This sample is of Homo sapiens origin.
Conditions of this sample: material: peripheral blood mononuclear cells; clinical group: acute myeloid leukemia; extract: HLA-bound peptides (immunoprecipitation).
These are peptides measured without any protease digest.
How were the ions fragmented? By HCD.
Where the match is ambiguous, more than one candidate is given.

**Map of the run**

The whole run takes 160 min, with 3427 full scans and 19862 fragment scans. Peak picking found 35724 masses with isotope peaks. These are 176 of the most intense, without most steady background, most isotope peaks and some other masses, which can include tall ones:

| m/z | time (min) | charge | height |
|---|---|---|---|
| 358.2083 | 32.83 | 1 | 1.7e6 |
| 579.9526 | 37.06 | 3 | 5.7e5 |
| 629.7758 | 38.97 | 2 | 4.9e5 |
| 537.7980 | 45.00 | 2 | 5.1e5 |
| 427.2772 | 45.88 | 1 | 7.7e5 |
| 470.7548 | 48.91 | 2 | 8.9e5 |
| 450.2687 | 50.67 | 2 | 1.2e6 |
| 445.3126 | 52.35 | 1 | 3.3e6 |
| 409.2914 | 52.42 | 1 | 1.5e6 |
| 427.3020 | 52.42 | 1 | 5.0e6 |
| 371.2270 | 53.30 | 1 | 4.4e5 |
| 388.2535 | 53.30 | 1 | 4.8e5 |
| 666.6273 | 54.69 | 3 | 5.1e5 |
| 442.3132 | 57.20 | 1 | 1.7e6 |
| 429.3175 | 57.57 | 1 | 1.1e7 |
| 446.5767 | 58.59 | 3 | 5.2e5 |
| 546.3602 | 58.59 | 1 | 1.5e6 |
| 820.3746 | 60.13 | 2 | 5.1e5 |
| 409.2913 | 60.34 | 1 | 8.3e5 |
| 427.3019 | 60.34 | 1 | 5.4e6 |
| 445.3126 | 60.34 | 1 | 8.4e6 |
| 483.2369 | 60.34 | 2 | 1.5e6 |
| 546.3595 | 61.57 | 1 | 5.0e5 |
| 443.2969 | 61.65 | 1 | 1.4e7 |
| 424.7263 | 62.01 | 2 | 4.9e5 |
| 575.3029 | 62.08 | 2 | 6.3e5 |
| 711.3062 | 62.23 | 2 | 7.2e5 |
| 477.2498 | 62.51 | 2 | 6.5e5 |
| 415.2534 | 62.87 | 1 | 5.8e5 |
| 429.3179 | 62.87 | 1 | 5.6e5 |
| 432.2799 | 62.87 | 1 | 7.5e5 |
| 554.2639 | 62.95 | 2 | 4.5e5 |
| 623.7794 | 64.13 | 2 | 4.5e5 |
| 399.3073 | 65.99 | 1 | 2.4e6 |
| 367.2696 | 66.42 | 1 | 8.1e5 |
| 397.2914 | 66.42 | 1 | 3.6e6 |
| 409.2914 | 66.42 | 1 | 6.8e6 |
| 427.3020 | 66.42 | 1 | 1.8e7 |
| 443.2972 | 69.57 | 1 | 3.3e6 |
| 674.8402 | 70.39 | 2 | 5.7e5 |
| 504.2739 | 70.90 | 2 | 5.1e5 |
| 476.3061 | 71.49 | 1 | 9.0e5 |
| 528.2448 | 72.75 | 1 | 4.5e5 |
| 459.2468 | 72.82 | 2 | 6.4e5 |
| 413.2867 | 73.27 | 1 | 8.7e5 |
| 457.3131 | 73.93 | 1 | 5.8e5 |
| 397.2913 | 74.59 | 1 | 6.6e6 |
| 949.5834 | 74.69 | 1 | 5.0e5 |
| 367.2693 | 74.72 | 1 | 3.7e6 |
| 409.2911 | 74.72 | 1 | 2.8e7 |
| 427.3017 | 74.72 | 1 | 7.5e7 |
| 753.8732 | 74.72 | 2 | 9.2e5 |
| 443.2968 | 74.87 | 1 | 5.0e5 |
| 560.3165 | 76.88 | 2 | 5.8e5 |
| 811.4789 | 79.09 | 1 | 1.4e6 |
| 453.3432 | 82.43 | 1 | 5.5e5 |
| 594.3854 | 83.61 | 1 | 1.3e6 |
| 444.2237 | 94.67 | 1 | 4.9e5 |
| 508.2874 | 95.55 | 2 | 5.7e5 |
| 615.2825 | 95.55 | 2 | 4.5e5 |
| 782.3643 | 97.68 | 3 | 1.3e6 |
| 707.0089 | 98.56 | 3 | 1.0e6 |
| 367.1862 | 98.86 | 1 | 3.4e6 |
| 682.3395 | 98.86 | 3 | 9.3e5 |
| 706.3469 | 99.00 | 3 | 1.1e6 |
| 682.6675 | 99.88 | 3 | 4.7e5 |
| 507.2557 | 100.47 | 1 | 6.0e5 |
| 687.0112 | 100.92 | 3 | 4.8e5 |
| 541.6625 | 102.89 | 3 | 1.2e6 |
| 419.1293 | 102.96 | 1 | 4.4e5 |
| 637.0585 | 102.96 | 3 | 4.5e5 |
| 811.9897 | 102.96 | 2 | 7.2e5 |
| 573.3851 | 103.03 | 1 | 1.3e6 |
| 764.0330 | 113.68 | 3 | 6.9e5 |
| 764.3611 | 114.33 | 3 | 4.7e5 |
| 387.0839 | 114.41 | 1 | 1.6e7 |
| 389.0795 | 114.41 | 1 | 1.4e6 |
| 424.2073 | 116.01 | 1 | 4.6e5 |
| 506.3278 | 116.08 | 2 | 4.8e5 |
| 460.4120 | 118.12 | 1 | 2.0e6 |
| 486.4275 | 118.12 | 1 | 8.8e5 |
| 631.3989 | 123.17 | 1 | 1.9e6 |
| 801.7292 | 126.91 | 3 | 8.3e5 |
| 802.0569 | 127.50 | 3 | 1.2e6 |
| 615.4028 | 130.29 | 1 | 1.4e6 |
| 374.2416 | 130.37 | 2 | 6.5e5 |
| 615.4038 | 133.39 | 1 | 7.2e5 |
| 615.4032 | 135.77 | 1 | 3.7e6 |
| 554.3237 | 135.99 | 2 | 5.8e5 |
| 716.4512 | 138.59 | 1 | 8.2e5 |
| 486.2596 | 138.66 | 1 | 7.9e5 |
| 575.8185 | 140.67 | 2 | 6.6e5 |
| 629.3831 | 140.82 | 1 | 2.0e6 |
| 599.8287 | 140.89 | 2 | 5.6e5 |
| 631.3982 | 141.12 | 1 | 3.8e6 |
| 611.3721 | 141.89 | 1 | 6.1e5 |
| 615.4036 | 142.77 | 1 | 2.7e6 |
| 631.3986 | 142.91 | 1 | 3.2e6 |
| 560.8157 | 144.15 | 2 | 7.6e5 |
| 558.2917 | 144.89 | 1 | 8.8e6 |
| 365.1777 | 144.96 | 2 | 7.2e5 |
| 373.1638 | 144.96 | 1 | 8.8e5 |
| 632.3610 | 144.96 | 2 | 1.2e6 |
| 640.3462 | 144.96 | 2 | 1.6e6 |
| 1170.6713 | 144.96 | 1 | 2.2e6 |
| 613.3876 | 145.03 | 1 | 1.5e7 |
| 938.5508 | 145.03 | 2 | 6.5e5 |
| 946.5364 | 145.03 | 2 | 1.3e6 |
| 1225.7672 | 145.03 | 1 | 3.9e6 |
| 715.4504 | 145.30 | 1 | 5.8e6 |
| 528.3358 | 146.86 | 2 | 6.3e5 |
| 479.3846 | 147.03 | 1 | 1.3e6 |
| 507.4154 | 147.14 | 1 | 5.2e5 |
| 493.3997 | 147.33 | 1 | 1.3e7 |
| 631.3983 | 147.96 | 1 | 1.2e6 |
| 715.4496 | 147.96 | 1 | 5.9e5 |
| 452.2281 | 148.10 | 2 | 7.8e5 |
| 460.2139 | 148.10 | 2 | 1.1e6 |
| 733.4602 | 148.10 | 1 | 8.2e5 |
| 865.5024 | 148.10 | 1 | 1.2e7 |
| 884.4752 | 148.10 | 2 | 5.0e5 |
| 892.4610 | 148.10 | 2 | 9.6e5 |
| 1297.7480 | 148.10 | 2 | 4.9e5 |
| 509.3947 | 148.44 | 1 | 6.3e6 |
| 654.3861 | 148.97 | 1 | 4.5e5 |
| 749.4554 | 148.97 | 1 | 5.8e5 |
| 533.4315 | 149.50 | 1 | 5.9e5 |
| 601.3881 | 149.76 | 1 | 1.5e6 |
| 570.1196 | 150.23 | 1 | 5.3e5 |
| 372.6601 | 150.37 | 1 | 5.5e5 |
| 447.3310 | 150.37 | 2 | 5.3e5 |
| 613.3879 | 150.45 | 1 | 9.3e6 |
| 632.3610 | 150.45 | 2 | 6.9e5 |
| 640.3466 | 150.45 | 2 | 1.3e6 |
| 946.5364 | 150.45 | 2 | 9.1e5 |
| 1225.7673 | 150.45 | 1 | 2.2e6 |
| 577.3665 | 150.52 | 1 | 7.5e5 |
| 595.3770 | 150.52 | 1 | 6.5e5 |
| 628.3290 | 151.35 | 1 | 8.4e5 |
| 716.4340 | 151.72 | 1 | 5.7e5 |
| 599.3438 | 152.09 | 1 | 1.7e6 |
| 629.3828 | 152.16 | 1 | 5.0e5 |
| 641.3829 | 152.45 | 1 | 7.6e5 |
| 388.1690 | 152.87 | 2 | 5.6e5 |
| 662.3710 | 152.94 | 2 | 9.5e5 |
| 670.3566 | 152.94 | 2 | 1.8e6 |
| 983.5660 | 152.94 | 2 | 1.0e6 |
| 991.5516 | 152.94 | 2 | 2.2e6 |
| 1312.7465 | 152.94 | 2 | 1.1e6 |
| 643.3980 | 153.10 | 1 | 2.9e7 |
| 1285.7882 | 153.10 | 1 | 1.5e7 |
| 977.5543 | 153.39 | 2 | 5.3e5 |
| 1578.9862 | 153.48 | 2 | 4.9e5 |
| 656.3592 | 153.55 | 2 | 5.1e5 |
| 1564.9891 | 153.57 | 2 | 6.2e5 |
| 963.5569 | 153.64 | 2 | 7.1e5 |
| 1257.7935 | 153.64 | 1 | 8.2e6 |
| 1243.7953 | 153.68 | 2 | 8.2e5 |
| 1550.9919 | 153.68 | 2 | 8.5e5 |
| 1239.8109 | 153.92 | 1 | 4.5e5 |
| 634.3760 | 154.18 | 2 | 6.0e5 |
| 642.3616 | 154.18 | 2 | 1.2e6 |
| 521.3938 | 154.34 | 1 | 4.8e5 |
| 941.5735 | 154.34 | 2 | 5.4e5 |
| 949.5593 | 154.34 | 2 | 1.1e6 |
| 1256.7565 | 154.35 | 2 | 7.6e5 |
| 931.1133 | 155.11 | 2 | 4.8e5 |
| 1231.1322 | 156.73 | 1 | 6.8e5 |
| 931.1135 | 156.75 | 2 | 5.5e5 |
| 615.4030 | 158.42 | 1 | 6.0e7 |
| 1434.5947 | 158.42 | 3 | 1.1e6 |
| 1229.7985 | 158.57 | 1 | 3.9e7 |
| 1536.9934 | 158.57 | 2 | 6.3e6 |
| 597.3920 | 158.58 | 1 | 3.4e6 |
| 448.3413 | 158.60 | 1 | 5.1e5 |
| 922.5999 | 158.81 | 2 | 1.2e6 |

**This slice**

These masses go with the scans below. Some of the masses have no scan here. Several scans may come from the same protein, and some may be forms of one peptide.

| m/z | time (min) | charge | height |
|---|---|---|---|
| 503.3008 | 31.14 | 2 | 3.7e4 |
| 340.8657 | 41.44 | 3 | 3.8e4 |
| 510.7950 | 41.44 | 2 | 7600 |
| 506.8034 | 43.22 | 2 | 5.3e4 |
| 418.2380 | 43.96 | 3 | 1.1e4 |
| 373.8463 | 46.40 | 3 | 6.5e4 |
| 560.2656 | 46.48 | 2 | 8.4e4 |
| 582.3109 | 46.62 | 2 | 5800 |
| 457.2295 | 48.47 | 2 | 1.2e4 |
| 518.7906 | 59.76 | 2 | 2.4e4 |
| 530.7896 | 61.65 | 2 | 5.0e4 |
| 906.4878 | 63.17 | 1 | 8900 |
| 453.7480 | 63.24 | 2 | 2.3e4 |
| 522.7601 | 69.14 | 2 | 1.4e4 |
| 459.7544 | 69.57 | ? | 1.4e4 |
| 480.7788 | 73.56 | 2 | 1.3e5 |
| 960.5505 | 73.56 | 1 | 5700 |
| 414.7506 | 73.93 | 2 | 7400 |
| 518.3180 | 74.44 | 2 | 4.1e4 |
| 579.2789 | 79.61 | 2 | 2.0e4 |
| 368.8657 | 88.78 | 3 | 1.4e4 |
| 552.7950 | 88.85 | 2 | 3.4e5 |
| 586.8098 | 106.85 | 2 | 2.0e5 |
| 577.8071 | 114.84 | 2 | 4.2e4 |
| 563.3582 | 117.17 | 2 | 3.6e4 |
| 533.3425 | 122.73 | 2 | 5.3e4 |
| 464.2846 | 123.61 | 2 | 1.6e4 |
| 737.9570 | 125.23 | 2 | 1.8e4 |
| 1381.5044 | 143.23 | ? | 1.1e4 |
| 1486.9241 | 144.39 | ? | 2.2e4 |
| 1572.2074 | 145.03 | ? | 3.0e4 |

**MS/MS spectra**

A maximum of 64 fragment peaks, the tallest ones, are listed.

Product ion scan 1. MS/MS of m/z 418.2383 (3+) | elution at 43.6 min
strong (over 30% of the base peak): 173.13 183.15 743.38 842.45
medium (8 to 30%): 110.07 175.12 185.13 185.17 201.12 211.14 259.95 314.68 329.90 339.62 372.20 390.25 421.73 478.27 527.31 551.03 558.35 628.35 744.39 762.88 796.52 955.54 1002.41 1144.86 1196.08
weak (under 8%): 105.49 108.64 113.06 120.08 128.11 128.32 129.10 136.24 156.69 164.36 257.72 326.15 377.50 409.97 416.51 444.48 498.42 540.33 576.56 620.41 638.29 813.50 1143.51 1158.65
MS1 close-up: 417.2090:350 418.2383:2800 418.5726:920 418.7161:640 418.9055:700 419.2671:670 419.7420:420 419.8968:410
Potential peptides:
1. SLPLVDTHSKR: 99%
From: Vimentin (VIM, P08670)
Marked peaks: 173.13 -> a2 | 183.15 -> internal LP-CO | 743.38 -> y6 | 842.45 -> y7 | 421.73 -> y7++ | 211.14 -> internal LP | 110.07 -> imm H | 478.27 -> y8++ | 314.68 -> y5++ | 390.25 -> y3 | 372.20 -> y6++ | 955.54 -> y8 | 628.35 -> y5 | 175.12 -> y1 | 527.31 -> y4 | 201.12 -> b2 | 326.15 -> internal THS

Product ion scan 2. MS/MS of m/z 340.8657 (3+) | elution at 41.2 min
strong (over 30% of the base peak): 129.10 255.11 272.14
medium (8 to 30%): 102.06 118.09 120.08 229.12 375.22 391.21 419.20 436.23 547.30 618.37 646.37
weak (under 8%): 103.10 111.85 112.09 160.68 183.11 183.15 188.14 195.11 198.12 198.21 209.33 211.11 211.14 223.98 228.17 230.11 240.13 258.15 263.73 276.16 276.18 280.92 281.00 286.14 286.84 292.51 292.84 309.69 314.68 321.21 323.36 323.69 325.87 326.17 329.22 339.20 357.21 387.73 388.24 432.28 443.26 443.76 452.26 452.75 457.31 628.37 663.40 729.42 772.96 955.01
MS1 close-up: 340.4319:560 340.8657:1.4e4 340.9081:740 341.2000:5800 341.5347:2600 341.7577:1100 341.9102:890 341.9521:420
Potential peptides:
1. DRFKVKEV: 99%
From: RING finger and CHY zinc finger domain-containing protein 1 (RCHY1, Q96PM5)
Marked peaks: 255.11 -> b2-NH3 | 272.14 -> b2 | 547.30 -> b4 | 120.08 -> imm F | 618.37 -> a5 | 391.21 -> a3 | 419.20 -> b3 | 118.09 -> y1 | 646.37 -> b5 | 375.22 -> y3 | 229.12 -> y2-H2O | 102.06 -> imm E | 387.73 -> b6++ | 314.68 -> b5-H2O++ | 240.13 -> internal KE-H2O | 357.21 -> y3-H2O | 323.69 -> b5++ | 228.17 -> internal KV | 452.26 -> b7++ | 112.09 -> imm R-NH3 | 628.37 -> b5-H2O | 443.26 -> b7-H2O++ | 258.15 -> internal KE

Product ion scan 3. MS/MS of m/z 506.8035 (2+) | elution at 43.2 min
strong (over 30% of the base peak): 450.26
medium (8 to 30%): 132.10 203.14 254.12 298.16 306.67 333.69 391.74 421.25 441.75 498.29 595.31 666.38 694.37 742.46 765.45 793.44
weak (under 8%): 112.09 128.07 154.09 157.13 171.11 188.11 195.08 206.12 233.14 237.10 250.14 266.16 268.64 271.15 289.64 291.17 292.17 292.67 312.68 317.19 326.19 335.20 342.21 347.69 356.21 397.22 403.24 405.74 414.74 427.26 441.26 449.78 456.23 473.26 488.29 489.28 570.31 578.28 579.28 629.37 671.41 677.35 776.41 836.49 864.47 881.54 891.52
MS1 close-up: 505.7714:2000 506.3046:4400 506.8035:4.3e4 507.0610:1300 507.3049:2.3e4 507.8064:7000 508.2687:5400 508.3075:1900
Potential peptides:
1. NRANRVVAI: 99%
From: DNA topoisomerase I, mitochondrial (TOP1MT, Q969P6)
Marked peaks: 694.37 -> b6-NH3 | 595.31 -> b5-NH3 | 298.16 -> b5-NH3++ | 498.29 -> precursor-NH3++ | 306.67 -> b5++ | 742.46 -> y7 | 203.14 -> y2 | 793.44 -> b7-NH3 | 132.10 -> y1 | 254.12 -> b2-NH3 | 864.47 -> b8-NH3 | 347.69 -> b6-NH3++ | 271.15 -> b2 | 405.74 -> b7++ | 671.41 -> y6 | 441.26 -> b8++ | 449.78 -> y8++ | 356.21 -> b6++ | 456.23 -> b4 | 112.09 -> imm R-NH3 | 397.22 -> b7-NH3++ | 881.54 -> y8-NH3 | 171.11 -> internal VA

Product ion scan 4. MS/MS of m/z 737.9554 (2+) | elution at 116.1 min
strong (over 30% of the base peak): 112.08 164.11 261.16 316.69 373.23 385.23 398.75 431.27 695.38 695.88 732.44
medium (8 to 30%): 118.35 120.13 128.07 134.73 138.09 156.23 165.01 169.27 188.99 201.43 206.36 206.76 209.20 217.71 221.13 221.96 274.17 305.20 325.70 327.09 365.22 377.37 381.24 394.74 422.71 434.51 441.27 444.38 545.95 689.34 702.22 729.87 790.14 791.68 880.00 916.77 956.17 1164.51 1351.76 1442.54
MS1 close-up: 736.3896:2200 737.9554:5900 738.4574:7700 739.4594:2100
Potential peptides: unidentified

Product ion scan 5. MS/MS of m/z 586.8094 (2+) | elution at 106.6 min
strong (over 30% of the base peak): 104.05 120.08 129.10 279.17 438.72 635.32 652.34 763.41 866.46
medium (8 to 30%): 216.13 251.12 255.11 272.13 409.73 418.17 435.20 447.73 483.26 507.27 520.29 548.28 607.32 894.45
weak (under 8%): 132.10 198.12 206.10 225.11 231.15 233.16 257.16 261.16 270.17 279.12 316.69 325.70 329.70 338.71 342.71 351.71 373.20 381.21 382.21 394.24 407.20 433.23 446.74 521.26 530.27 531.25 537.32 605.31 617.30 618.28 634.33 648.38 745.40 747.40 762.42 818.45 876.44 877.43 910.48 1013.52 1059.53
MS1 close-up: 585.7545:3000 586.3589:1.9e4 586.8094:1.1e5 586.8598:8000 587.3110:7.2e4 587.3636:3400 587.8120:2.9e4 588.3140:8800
Potential peptides:
1. DRYISKMFL: 99%
From: Small nuclear ribonucleoprotein Sm D2 (SNRPD2, P62316)
Marked peaks: 120.08 -> imm F | 763.41 -> b6 | 279.17 -> y2 | 635.32 -> b5 | 104.05 -> imm M | 866.46 -> a7 | 438.72 -> b7-H2O++ | 251.12 -> internal MF-CO | 894.45 -> b7 | 548.28 -> b4 | 447.73 -> b7++ | 255.11 -> b2-NH3 | 216.13 -> internal SK | 520.29 -> y8-H2O++ | 418.17 -> b3-NH3 | 272.13 -> b2 | 435.20 -> b3 | 607.32 -> a5 | 521.26 -> b8++ | 876.44 -> b7-H2O | 279.12 -> internal MF | 745.40 -> b6-H2O | 617.30 -> b5-H2O | 132.10 -> y1 | 373.20 -> b6-H2O++ | 261.16 -> y2-H2O | 877.43 -> b7-NH3 | 407.20 -> a3 | 618.28 -> b5-NH3 | 531.25 -> b4-NH3 | 382.21 -> b6++ | 198.12 -> internal SK-H2O | 530.27 -> b4-H2O

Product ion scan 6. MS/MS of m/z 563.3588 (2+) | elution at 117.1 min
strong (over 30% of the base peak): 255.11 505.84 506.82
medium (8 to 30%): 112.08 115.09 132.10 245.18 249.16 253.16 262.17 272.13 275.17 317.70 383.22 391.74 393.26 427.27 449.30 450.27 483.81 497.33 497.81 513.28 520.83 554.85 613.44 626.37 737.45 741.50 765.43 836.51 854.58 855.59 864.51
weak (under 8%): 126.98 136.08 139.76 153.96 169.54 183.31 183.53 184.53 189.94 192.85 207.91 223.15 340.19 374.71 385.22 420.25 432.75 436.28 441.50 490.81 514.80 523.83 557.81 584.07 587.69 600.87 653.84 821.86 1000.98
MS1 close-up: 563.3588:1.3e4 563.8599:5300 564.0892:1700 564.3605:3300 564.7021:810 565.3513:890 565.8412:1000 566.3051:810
Potential peptides:
1. DRLQLRVLL: 99%
From: T-cell leukemia/lymphoma protein 1A (TCL1A, P56279)
Marked peaks: 505.84 -> y8++ | 255.11 -> b2-NH3 | 854.58 -> y7 | 741.50 -> y6 | 391.74 -> b6++ | 765.43 -> b6-NH3 | 513.28 -> b4 | 864.51 -> b7-NH3 | 272.13 -> b2 | 613.44 -> y5 | 245.18 -> y2 | 383.22 -> b6-NH3++ | 626.37 -> b5 | 497.81 -> b8++ | 554.85 -> precursor-NH3++ | 497.33 -> y8-NH3++ | 132.10 -> y1 | 385.22 -> b3 | 432.75 -> b7-NH3++

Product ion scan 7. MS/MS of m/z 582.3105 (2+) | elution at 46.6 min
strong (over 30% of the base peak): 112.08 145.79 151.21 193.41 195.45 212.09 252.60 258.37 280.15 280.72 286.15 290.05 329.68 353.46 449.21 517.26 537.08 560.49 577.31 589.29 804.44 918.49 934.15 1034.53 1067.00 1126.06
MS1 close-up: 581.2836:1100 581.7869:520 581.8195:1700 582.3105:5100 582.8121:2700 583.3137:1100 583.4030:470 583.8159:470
Potential peptides:
1. ERYKVQNNL: 75%
From: Nuclear pore complex protein Nup160 (NUP160, Q12769), if the peptide is right
Marked peaks: 577.31 -> b4 | 329.68 -> b5-H2O++ | 804.44 -> b6 | 918.49 -> b7 | 280.15 -> b4-H2O++ | 449.21 -> b3 | 286.15 -> b2

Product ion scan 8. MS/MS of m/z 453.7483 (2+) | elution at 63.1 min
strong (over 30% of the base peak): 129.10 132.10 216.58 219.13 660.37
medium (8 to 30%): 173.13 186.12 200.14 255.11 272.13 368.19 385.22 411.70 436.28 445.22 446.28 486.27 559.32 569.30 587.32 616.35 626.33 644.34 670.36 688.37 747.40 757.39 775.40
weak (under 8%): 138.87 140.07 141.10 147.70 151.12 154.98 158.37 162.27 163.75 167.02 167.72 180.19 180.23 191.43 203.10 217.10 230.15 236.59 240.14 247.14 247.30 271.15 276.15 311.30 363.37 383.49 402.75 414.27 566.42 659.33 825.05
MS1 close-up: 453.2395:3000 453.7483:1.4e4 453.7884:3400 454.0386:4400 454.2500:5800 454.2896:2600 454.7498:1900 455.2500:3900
Potential peptides:
1. DRLTTTSL: 99%
From: DNA topoisomerase I, mitochondrial (TOP1MT, Q969P6)
Marked peaks: 132.10 -> y1 | 219.13 -> y2 | 660.37 -> a6 | 747.40 -> a7 | 255.11 -> b2-NH3 | 569.30 -> b5-H2O | 559.32 -> a5 | 486.27 -> b4 | 688.37 -> b6 | 587.32 -> b5 | 775.40 -> b7 | 757.39 -> b7-H2O | 670.36 -> b6-H2O | 385.22 -> b3 | 368.19 -> b3-NH3 | 272.13 -> b2

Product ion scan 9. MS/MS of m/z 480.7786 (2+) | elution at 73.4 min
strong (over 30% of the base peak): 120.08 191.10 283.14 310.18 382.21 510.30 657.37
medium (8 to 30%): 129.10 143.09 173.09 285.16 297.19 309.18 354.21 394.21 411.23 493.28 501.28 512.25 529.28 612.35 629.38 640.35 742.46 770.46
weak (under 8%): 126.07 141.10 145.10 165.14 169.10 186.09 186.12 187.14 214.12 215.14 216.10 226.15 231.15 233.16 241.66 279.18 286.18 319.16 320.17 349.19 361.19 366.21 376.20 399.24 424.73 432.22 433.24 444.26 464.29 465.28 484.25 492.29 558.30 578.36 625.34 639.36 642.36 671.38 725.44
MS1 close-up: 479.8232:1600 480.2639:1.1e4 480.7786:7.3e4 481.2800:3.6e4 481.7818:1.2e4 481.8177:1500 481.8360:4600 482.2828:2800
Potential peptides:
1. KPANVFITA: 99%
From: Serine/threonine-protein kinase Nek6 (NEK6, Q9HC98) (or a close relative)
Marked peaks: 510.30 -> b5 | 120.08 -> imm F | 191.10 -> y2 | 657.37 -> b6 | 382.21 -> internal PANV | 283.14 -> internal PAN | 770.46 -> b7 | 529.28 -> internal PANVF | 629.38 -> a6 | 411.23 -> b4 | 394.21 -> b4-NH3 | 493.28 -> b5-NH3 | 173.09 -> y2-H2O | 742.46 -> a7 | 640.35 -> b6-NH3 | 285.16 -> internal ANV | 297.19 -> b3 | 186.12 -> internal NV-CO | 215.14 -> internal IT | 186.09 -> internal AN | 279.18 -> b3-H2O | 639.36 -> b6-H2O | 214.12 -> internal NV | 169.10 -> internal PA | 226.15 -> b2 | 492.29 -> b5-H2O | 432.22 -> internal ANVF | 187.14 -> internal IT-CO | 642.36 -> internal PANVFI | 361.19 -> internal NVF | 433.24 -> y4-H2O | 141.10 -> internal PA-CO | 286.18 -> y3-H2O

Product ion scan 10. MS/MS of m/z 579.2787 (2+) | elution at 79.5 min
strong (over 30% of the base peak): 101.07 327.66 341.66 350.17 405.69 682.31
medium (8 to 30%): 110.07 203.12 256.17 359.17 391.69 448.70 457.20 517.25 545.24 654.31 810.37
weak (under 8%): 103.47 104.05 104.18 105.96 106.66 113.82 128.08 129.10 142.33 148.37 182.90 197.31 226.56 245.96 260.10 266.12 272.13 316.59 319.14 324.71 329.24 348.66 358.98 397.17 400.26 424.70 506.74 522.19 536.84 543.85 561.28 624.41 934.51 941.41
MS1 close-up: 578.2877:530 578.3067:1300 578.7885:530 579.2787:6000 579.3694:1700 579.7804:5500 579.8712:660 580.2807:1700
Potential peptides:
1. DRSWHQMVV: 98%
From: Hematopoietic SH2 domain-containing protein (HSH2D, Q96JZ2)
Marked peaks: 405.69 -> b6++ | 682.31 -> b5 | 101.07 -> imm Q | 341.66 -> b5++ | 391.69 -> y6-NH3++ | 654.31 -> a5 | 545.24 -> b4 | 359.17 -> b3 | 810.37 -> b6 | 110.07 -> imm H | 517.25 -> a4 | 397.17 -> b6-NH3++ | 941.41 -> b7 | 260.10 -> internal QM | 272.13 -> b2 | 104.05 -> imm M

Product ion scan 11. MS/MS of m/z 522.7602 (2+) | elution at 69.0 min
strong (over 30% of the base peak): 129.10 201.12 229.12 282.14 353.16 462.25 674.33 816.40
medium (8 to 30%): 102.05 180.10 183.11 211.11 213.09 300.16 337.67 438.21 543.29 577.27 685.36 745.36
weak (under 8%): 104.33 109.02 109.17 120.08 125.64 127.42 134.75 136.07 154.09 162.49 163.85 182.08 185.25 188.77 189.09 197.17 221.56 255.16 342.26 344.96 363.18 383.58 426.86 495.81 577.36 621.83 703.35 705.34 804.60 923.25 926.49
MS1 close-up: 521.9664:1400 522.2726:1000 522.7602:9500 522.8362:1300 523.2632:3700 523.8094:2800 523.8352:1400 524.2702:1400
Potential peptides:
1. EVAAPDVGRM: 99%
From: Flotillin-2 (FLOT2, Q14254)
Marked peaks: 201.12 -> a2 | 674.33 -> y6 | 462.25 -> y4 | 816.40 -> y8 | 229.12 -> b2 | 282.14 -> b3-H2O | 337.67 -> y6++ | 577.27 -> y5 | 745.36 -> y7 | 300.16 -> b3 | 213.09 -> internal PD | 211.11 -> b2-H2O | 102.05 -> a1 | 363.18 -> y3

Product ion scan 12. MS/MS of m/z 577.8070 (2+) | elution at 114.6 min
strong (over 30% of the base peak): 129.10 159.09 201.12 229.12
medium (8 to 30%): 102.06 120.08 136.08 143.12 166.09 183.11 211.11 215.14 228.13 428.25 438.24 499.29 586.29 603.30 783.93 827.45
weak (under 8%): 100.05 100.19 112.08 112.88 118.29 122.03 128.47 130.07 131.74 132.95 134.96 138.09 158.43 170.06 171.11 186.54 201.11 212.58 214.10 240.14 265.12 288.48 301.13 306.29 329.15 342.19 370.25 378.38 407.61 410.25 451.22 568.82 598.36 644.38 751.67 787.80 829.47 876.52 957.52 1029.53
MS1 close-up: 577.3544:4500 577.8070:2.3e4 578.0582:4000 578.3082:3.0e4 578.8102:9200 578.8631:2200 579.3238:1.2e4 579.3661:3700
Potential peptides: unidentified

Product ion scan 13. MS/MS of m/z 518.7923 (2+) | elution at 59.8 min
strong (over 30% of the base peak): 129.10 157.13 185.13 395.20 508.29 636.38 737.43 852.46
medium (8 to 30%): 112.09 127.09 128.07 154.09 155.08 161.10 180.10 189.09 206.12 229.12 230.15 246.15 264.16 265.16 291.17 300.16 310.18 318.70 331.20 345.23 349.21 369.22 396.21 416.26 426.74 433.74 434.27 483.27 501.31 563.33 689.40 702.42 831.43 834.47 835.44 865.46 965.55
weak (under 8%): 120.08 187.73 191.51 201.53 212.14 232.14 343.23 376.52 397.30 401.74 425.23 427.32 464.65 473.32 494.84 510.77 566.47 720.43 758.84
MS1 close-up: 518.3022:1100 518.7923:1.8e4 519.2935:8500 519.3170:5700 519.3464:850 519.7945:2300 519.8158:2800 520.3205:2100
Potential peptides:
1. ALDTKIGRY: 99%
From: SWI/SNF-related matrix-associated actin-dependent regulator of chromatin subfamily A member 5 (SMARCA5, O60264)
Marked peaks: 157.13 -> a2 | 852.46 -> y7 | 508.29 -> y4 | 737.43 -> y6 | 395.20 -> y3 | 185.13 -> b2 | 636.38 -> y5 | 483.27 -> y8++ | 300.16 -> b3 | 230.15 -> internal TK | 835.44 -> y7-NH3 | 426.74 -> y7++ | 112.09 -> imm R-NH3 | 229.12 -> internal LD | 318.70 -> y5++ | 265.16 -> b5++ | 965.55 -> y8 | 369.22 -> y6++ | 310.18 -> y5-NH3++ | 212.14 -> internal TK-H2O | 343.23 -> internal TKI

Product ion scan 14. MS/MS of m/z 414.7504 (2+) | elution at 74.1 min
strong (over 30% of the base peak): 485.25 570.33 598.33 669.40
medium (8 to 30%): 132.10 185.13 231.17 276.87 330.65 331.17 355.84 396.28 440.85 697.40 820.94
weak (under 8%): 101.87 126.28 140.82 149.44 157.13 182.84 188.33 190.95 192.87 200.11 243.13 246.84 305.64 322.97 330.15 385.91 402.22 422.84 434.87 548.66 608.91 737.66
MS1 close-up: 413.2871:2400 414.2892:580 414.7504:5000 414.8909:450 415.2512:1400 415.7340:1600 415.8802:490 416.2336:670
Potential peptides:
1. SRSPGLVL: 90%
From: Peroxisomal leader peptide-processing protease (TYSND1, Q2T9J0)
Marked peaks: 570.33 -> a6 | 598.33 -> b6 | 485.25 -> b5 | 669.40 -> a7 | 132.10 -> y1 | 231.17 -> y2 | 697.40 -> b7 | 331.17 -> b3 | 243.13 -> b5++

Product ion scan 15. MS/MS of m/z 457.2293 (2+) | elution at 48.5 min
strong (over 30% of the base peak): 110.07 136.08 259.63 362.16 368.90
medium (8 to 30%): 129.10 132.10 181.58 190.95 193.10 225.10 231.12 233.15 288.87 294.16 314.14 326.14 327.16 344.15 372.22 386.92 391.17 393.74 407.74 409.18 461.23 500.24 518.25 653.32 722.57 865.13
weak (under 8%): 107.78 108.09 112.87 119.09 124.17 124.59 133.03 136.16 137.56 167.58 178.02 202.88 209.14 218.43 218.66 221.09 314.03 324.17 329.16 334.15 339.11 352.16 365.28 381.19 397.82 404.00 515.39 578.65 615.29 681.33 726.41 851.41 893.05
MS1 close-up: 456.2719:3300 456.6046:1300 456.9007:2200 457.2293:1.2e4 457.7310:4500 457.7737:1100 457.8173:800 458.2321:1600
Potential peptides:
1. HSHVGYTL: 98%
From: Hematopoietic SH2 domain-containing protein (HSH2D, Q96JZ2)
Marked peaks: 136.08 -> imm Y | 362.16 -> b3 | 259.63 -> b5++ | 110.07 -> imm H | 225.10 -> b2 | 132.10 -> y1 | 518.25 -> b5 | 233.15 -> y2 | 344.15 -> b3-H2O | 193.10 -> internal GY-CO | 461.23 -> b4 | 500.24 -> b5-H2O | 231.12 -> b4++ | 294.16 -> internal HVG | 381.19 -> internal SHVG | 221.09 -> internal GY | 324.17 -> internal SHV

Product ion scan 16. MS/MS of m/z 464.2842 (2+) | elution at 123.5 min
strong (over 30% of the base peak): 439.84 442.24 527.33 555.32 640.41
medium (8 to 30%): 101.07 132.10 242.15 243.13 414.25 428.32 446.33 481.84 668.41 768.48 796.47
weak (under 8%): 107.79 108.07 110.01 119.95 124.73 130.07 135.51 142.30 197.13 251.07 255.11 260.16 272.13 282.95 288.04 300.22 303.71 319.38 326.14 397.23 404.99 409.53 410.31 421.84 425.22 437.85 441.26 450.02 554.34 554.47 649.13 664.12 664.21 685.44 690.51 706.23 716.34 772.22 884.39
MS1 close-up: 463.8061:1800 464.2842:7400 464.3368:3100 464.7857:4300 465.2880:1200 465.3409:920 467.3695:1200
Potential peptides:
1. DRGLILQL: 98%
From: Interferon regulatory factor 5 (IRF5, Q13568)
Marked peaks: 555.32 -> b5 | 527.33 -> a5 | 442.24 -> b4 | 640.41 -> a6 | 101.07 -> imm Q | 242.15 -> y2-H2O | 668.41 -> b6 | 132.10 -> y1 | 243.13 -> y2-NH3 | 414.25 -> a4 | 796.47 -> b7 | 255.11 -> b2-NH3 | 425.22 -> b4-NH3 | 260.16 -> y2 | 272.13 -> b2

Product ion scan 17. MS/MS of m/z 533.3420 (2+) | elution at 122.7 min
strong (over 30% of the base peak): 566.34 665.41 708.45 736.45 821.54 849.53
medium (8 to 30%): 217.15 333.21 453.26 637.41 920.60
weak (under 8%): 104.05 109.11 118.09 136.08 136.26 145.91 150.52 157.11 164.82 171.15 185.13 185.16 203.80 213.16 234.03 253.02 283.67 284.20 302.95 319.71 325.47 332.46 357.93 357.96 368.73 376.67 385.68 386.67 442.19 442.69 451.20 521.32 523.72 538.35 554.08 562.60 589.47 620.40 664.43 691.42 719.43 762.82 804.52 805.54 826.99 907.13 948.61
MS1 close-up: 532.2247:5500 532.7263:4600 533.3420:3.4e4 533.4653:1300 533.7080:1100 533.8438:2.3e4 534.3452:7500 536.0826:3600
Potential peptides:
1. RPAGALVALVV: 99%
From: Peroxisomal leader peptide-processing protease (TYSND1, Q2T9J0)
Marked peaks: 736.45 -> b8 | 821.54 -> a9 | 849.53 -> b9 | 566.34 -> b6 | 665.41 -> b7 | 708.45 -> a8 | 217.15 -> y2 | 637.41 -> a7 | 333.21 -> b7++ | 453.26 -> b5 | 185.16 -> internal LV-CO | 118.09 -> y1 | 368.73 -> b8++ | 283.67 -> b6++ | 213.16 -> internal LV | 538.35 -> a6 | 185.13 -> internal AL | 284.20 -> internal ALV

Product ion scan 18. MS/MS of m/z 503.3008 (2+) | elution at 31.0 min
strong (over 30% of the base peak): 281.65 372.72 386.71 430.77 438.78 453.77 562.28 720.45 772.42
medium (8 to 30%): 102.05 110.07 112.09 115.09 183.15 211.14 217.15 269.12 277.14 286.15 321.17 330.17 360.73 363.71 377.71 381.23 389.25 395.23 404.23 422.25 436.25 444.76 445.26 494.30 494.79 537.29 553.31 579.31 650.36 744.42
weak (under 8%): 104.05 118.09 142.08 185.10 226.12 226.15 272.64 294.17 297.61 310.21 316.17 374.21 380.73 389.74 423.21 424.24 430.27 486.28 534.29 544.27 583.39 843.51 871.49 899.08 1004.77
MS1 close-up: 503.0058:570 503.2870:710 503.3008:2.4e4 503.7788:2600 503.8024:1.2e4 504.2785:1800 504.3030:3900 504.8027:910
Potential peptides:
1. ERHRPLVV: 99%
From: Protein CBFA2T3 (CBFA2T3, O75081)
Marked peaks: 562.28 -> b4-NH3 | 281.65 -> b4-NH3++ | 720.45 -> y6 | 386.71 -> b6-NH3++ | 772.42 -> b6-NH3 | 438.78 -> y7++ | 269.12 -> b2-NH3 | 330.17 -> b5-NH3++ | 494.79 -> precursor-NH3++ | 217.15 -> y2 | 286.15 -> b2 | 183.15 -> internal PL-CO | 436.25 -> b7-NH3++ | 211.14 -> internal PL | 494.30 -> precursor-H2O++ | 579.31 -> b4 | 102.05 -> a1 | 360.73 -> y6++ | 444.76 -> b7++ | 395.23 -> b6++ | 110.07 -> imm H | 112.09 -> imm R-NH3 | 583.39 -> y5 | 294.17 -> internal RH | 310.21 -> internal PLV | 118.09 -> y1 | 423.21 -> b3 | 871.49 -> b7-NH3 | 430.27 -> y7-NH3++

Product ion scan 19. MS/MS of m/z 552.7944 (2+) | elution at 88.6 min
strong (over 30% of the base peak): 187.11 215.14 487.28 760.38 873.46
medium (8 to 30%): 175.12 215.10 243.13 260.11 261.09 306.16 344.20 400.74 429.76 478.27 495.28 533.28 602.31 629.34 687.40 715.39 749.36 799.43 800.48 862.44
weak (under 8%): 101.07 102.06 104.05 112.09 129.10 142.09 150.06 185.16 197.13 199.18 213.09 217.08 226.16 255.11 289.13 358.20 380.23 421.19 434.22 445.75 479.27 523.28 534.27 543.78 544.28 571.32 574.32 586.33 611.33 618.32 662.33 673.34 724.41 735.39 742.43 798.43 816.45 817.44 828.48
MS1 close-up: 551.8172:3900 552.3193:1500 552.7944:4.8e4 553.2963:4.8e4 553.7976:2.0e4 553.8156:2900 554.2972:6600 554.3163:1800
Potential peptides:
1. DVISRIDRM: 99%
From: Mediator of RNA polymerase II transcription subunit 27 (MED27, Q6P2C8)
Marked peaks: 187.11 -> a2 | 760.38 -> y6-NH3 | 873.46 -> y7-NH3 | 215.10 -> b2 | 306.16 -> y2 | 495.28 -> y8++ | 799.43 -> b7 | 478.27 -> b8++ | 534.27 -> y4 | 104.05 -> imm M | 150.06 -> y1 | 289.13 -> y2-NH3 | 544.28 -> precursor-NH3++ | 445.75 -> y7++ | 673.34 -> y5-NH3 | 421.19 -> y3 | 571.32 -> b5 | 112.09 -> imm R-NH3

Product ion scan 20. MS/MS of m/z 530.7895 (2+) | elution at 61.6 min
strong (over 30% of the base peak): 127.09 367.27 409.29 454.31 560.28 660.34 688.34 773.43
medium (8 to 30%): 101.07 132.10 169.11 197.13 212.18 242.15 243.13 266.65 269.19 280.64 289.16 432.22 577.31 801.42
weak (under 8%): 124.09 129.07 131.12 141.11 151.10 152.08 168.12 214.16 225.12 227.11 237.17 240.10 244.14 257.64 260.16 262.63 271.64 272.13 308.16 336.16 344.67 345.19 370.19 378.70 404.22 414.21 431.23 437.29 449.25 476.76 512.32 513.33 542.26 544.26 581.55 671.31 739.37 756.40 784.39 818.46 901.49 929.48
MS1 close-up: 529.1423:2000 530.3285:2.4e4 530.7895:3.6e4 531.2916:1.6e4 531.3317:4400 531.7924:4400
Potential peptides:
1. SRTSQQLQL: 99%
From: Syntaxin-5 (STX5, Q13190)
Marked peaks: 688.34 -> b6 | 773.43 -> a7 | 560.28 -> b5 | 660.34 -> a6 | 242.15 -> y2-H2O | 101.07 -> imm Q | 280.64 -> b5++ | 243.13 -> y2-NH3 | 801.42 -> b7 | 432.22 -> b4 | 132.10 -> y1 | 271.64 -> b5-H2O++ | 901.49 -> a8 | 227.11 -> b2-NH3 | 244.14 -> b2 | 260.16 -> y2 | 344.67 -> b6++ | 671.31 -> b6-NH3 | 929.48 -> b8 | 336.16 -> b6-NH3++ | 542.26 -> b5-H2O | 345.19 -> b3 | 414.21 -> b4-H2O | 784.39 -> b7-NH3 | 272.13 -> b5-NH3++ | 404.22 -> a4

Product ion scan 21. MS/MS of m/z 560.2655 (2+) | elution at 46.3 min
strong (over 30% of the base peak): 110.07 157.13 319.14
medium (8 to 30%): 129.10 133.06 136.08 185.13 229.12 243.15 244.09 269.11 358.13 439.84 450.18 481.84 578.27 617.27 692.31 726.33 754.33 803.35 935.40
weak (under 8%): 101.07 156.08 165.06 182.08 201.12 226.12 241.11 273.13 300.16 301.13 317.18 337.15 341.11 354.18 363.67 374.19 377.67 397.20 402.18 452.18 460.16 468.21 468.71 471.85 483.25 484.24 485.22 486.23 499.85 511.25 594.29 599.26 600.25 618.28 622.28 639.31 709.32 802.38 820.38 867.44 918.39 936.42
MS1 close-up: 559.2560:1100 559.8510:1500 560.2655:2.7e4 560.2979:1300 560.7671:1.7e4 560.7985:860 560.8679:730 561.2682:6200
Potential peptides:
1. ALDQNKMHY: 99%
From: Mast cell carboxypeptidase A (CPA3, P15088)
Marked peaks: 157.13 -> a2 | 319.14 -> y2 | 110.07 -> imm H | 185.13 -> b2 | 244.09 -> internal DQ | 935.40 -> y7 | 450.18 -> y3 | 243.15 -> internal NK | 803.35 -> y6-NH3 | 692.31 -> y5 | 136.08 -> imm Y | 229.12 -> internal LD | 269.11 -> internal MH | 578.27 -> y4 | 300.16 -> b3 | 402.18 -> y6-NH3++ | 301.13 -> y2-H2O | 182.08 -> y1 | 101.07 -> imm Q | 820.38 -> y6 | 511.25 -> internal NKMH | 486.23 -> internal DQNK | 241.11 -> internal MH-CO | 468.21 -> y7++ | 397.20 -> internal KMH | 374.19 -> internal NKM | 201.12 -> internal LD-CO

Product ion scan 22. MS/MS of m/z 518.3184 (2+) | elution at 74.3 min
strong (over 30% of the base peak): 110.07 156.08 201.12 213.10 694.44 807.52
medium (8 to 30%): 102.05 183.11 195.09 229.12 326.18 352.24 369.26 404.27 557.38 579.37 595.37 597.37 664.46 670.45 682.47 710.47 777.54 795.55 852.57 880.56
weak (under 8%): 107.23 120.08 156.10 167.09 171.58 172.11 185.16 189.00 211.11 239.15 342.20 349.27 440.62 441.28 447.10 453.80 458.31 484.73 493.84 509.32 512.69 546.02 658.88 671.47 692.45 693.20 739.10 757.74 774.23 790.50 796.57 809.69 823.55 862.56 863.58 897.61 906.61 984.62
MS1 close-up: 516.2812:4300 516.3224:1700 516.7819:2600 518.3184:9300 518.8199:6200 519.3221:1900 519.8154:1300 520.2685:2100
Potential peptides:
1. EVIVRIIGH: 99%
From: Insulin-like growth factor 2 mRNA-binding protein 2 (IGF2BP2, Q9Y6M1)
Marked peaks: 201.12 -> a2 | 156.08 -> y1 | 110.07 -> imm H | 807.52 -> y7 | 213.10 -> y2 | 694.44 -> y6 | 597.37 -> b5 | 102.05 -> a1 | 229.12 -> b2 | 852.57 -> a8 | 880.56 -> b8 | 795.55 -> a7 | 369.26 -> internal IVR | 710.47 -> b6 | 326.18 -> y3 | 404.27 -> y7++ | 579.37 -> b5-H2O | 195.09 -> y2-H2O | 595.37 -> y5 | 823.55 -> b7 | 342.20 -> b3 | 509.32 -> precursor-H2O++ | 211.11 -> b2-H2O | 453.80 -> y8++ | 862.56 -> b8-H2O | 692.45 -> b6-H2O | 790.50 -> y7-NH3

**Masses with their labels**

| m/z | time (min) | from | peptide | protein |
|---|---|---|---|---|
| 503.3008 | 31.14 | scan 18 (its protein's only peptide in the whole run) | ERHRPLVV | CBFA2T3 (rests on one peptide) |
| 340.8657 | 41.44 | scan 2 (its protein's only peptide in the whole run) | DRFKVKEV | RCHY1 (rests on one peptide) |
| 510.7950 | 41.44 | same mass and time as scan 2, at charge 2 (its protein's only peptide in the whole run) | DRFKVKEV | RCHY1 (rests on one peptide) |
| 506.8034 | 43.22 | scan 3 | NRANRVVAI | TOP1MT |
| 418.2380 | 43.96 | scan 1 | SLPLVDTHSKR | VIM |
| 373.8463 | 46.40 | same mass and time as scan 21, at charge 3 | ALDQNKMHY | CPA3 |
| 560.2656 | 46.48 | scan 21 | ALDQNKMHY | CPA3 |
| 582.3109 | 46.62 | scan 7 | ERYKVQNNL (uncertain) | NUP160, if the peptide is right |
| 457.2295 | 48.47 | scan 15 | HSHVGYTL | HSH2D |
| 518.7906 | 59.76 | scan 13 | ALDTKIGRY | SMARCA5 |
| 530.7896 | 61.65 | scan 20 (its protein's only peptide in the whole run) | SRTSQQLQL | STX5 (rests on one peptide) |
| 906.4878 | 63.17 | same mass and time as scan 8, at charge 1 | DRLTTTSL | TOP1MT |
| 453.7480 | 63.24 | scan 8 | DRLTTTSL | TOP1MT |
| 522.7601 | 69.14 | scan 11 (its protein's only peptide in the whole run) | EVAAPDVGRM | FLOT2 (rests on one peptide) |
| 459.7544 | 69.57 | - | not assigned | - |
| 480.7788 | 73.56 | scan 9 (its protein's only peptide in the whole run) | KPANVFITA | NEK6 (or a close relative) (rests on one peptide) |
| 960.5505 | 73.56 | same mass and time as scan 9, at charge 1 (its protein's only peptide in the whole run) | KPANVFITA | NEK6 (or a close relative) (rests on one peptide) |
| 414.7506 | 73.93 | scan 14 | SRSPGLVL | TYSND1 |
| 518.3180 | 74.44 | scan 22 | EVIVRIIGH | IGF2BP2 |
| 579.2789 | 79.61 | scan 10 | DRSWHQMVV | HSH2D |
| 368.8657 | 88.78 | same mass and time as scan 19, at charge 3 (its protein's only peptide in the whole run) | DVISRIDRM | MED27 (rests on one peptide) |
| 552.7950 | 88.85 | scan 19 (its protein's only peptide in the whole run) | DVISRIDRM | MED27 (rests on one peptide) |
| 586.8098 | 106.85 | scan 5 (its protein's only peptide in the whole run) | DRYISKMFL | SNRPD2 (rests on one peptide) |
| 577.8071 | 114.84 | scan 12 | not assigned | - |
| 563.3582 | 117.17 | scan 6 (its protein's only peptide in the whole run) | DRLQLRVLL | TCL1A (rests on one peptide) |
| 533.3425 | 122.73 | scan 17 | RPAGALVALVV | TYSND1 |
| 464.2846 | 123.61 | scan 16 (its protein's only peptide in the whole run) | DRGLILQL | IRF5 (rests on one peptide) |
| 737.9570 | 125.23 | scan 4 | not assigned | - |
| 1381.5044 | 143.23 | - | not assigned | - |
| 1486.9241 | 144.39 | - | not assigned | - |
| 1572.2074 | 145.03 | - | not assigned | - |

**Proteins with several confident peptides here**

- Scans 3 and 8: 2 peptides of DNA topoisomerase I, mitochondrial (TOP1MT, Q969P6). These scans cover residues 402-409 and 456-464 of its 601 residues.
- Scans 10 and 15: 2 peptides of Hematopoietic SH2 domain-containing protein (HSH2D, Q96JZ2). These scans cover residues 62-69 and 306-314 of its 352 residues.
- Scans 14 and 17: 2 peptides of Peroxisomal leader peptide-processing protease (TYSND1, Q2T9J0). These scans cover residues 40-47 and 270-280 of its 566 residues.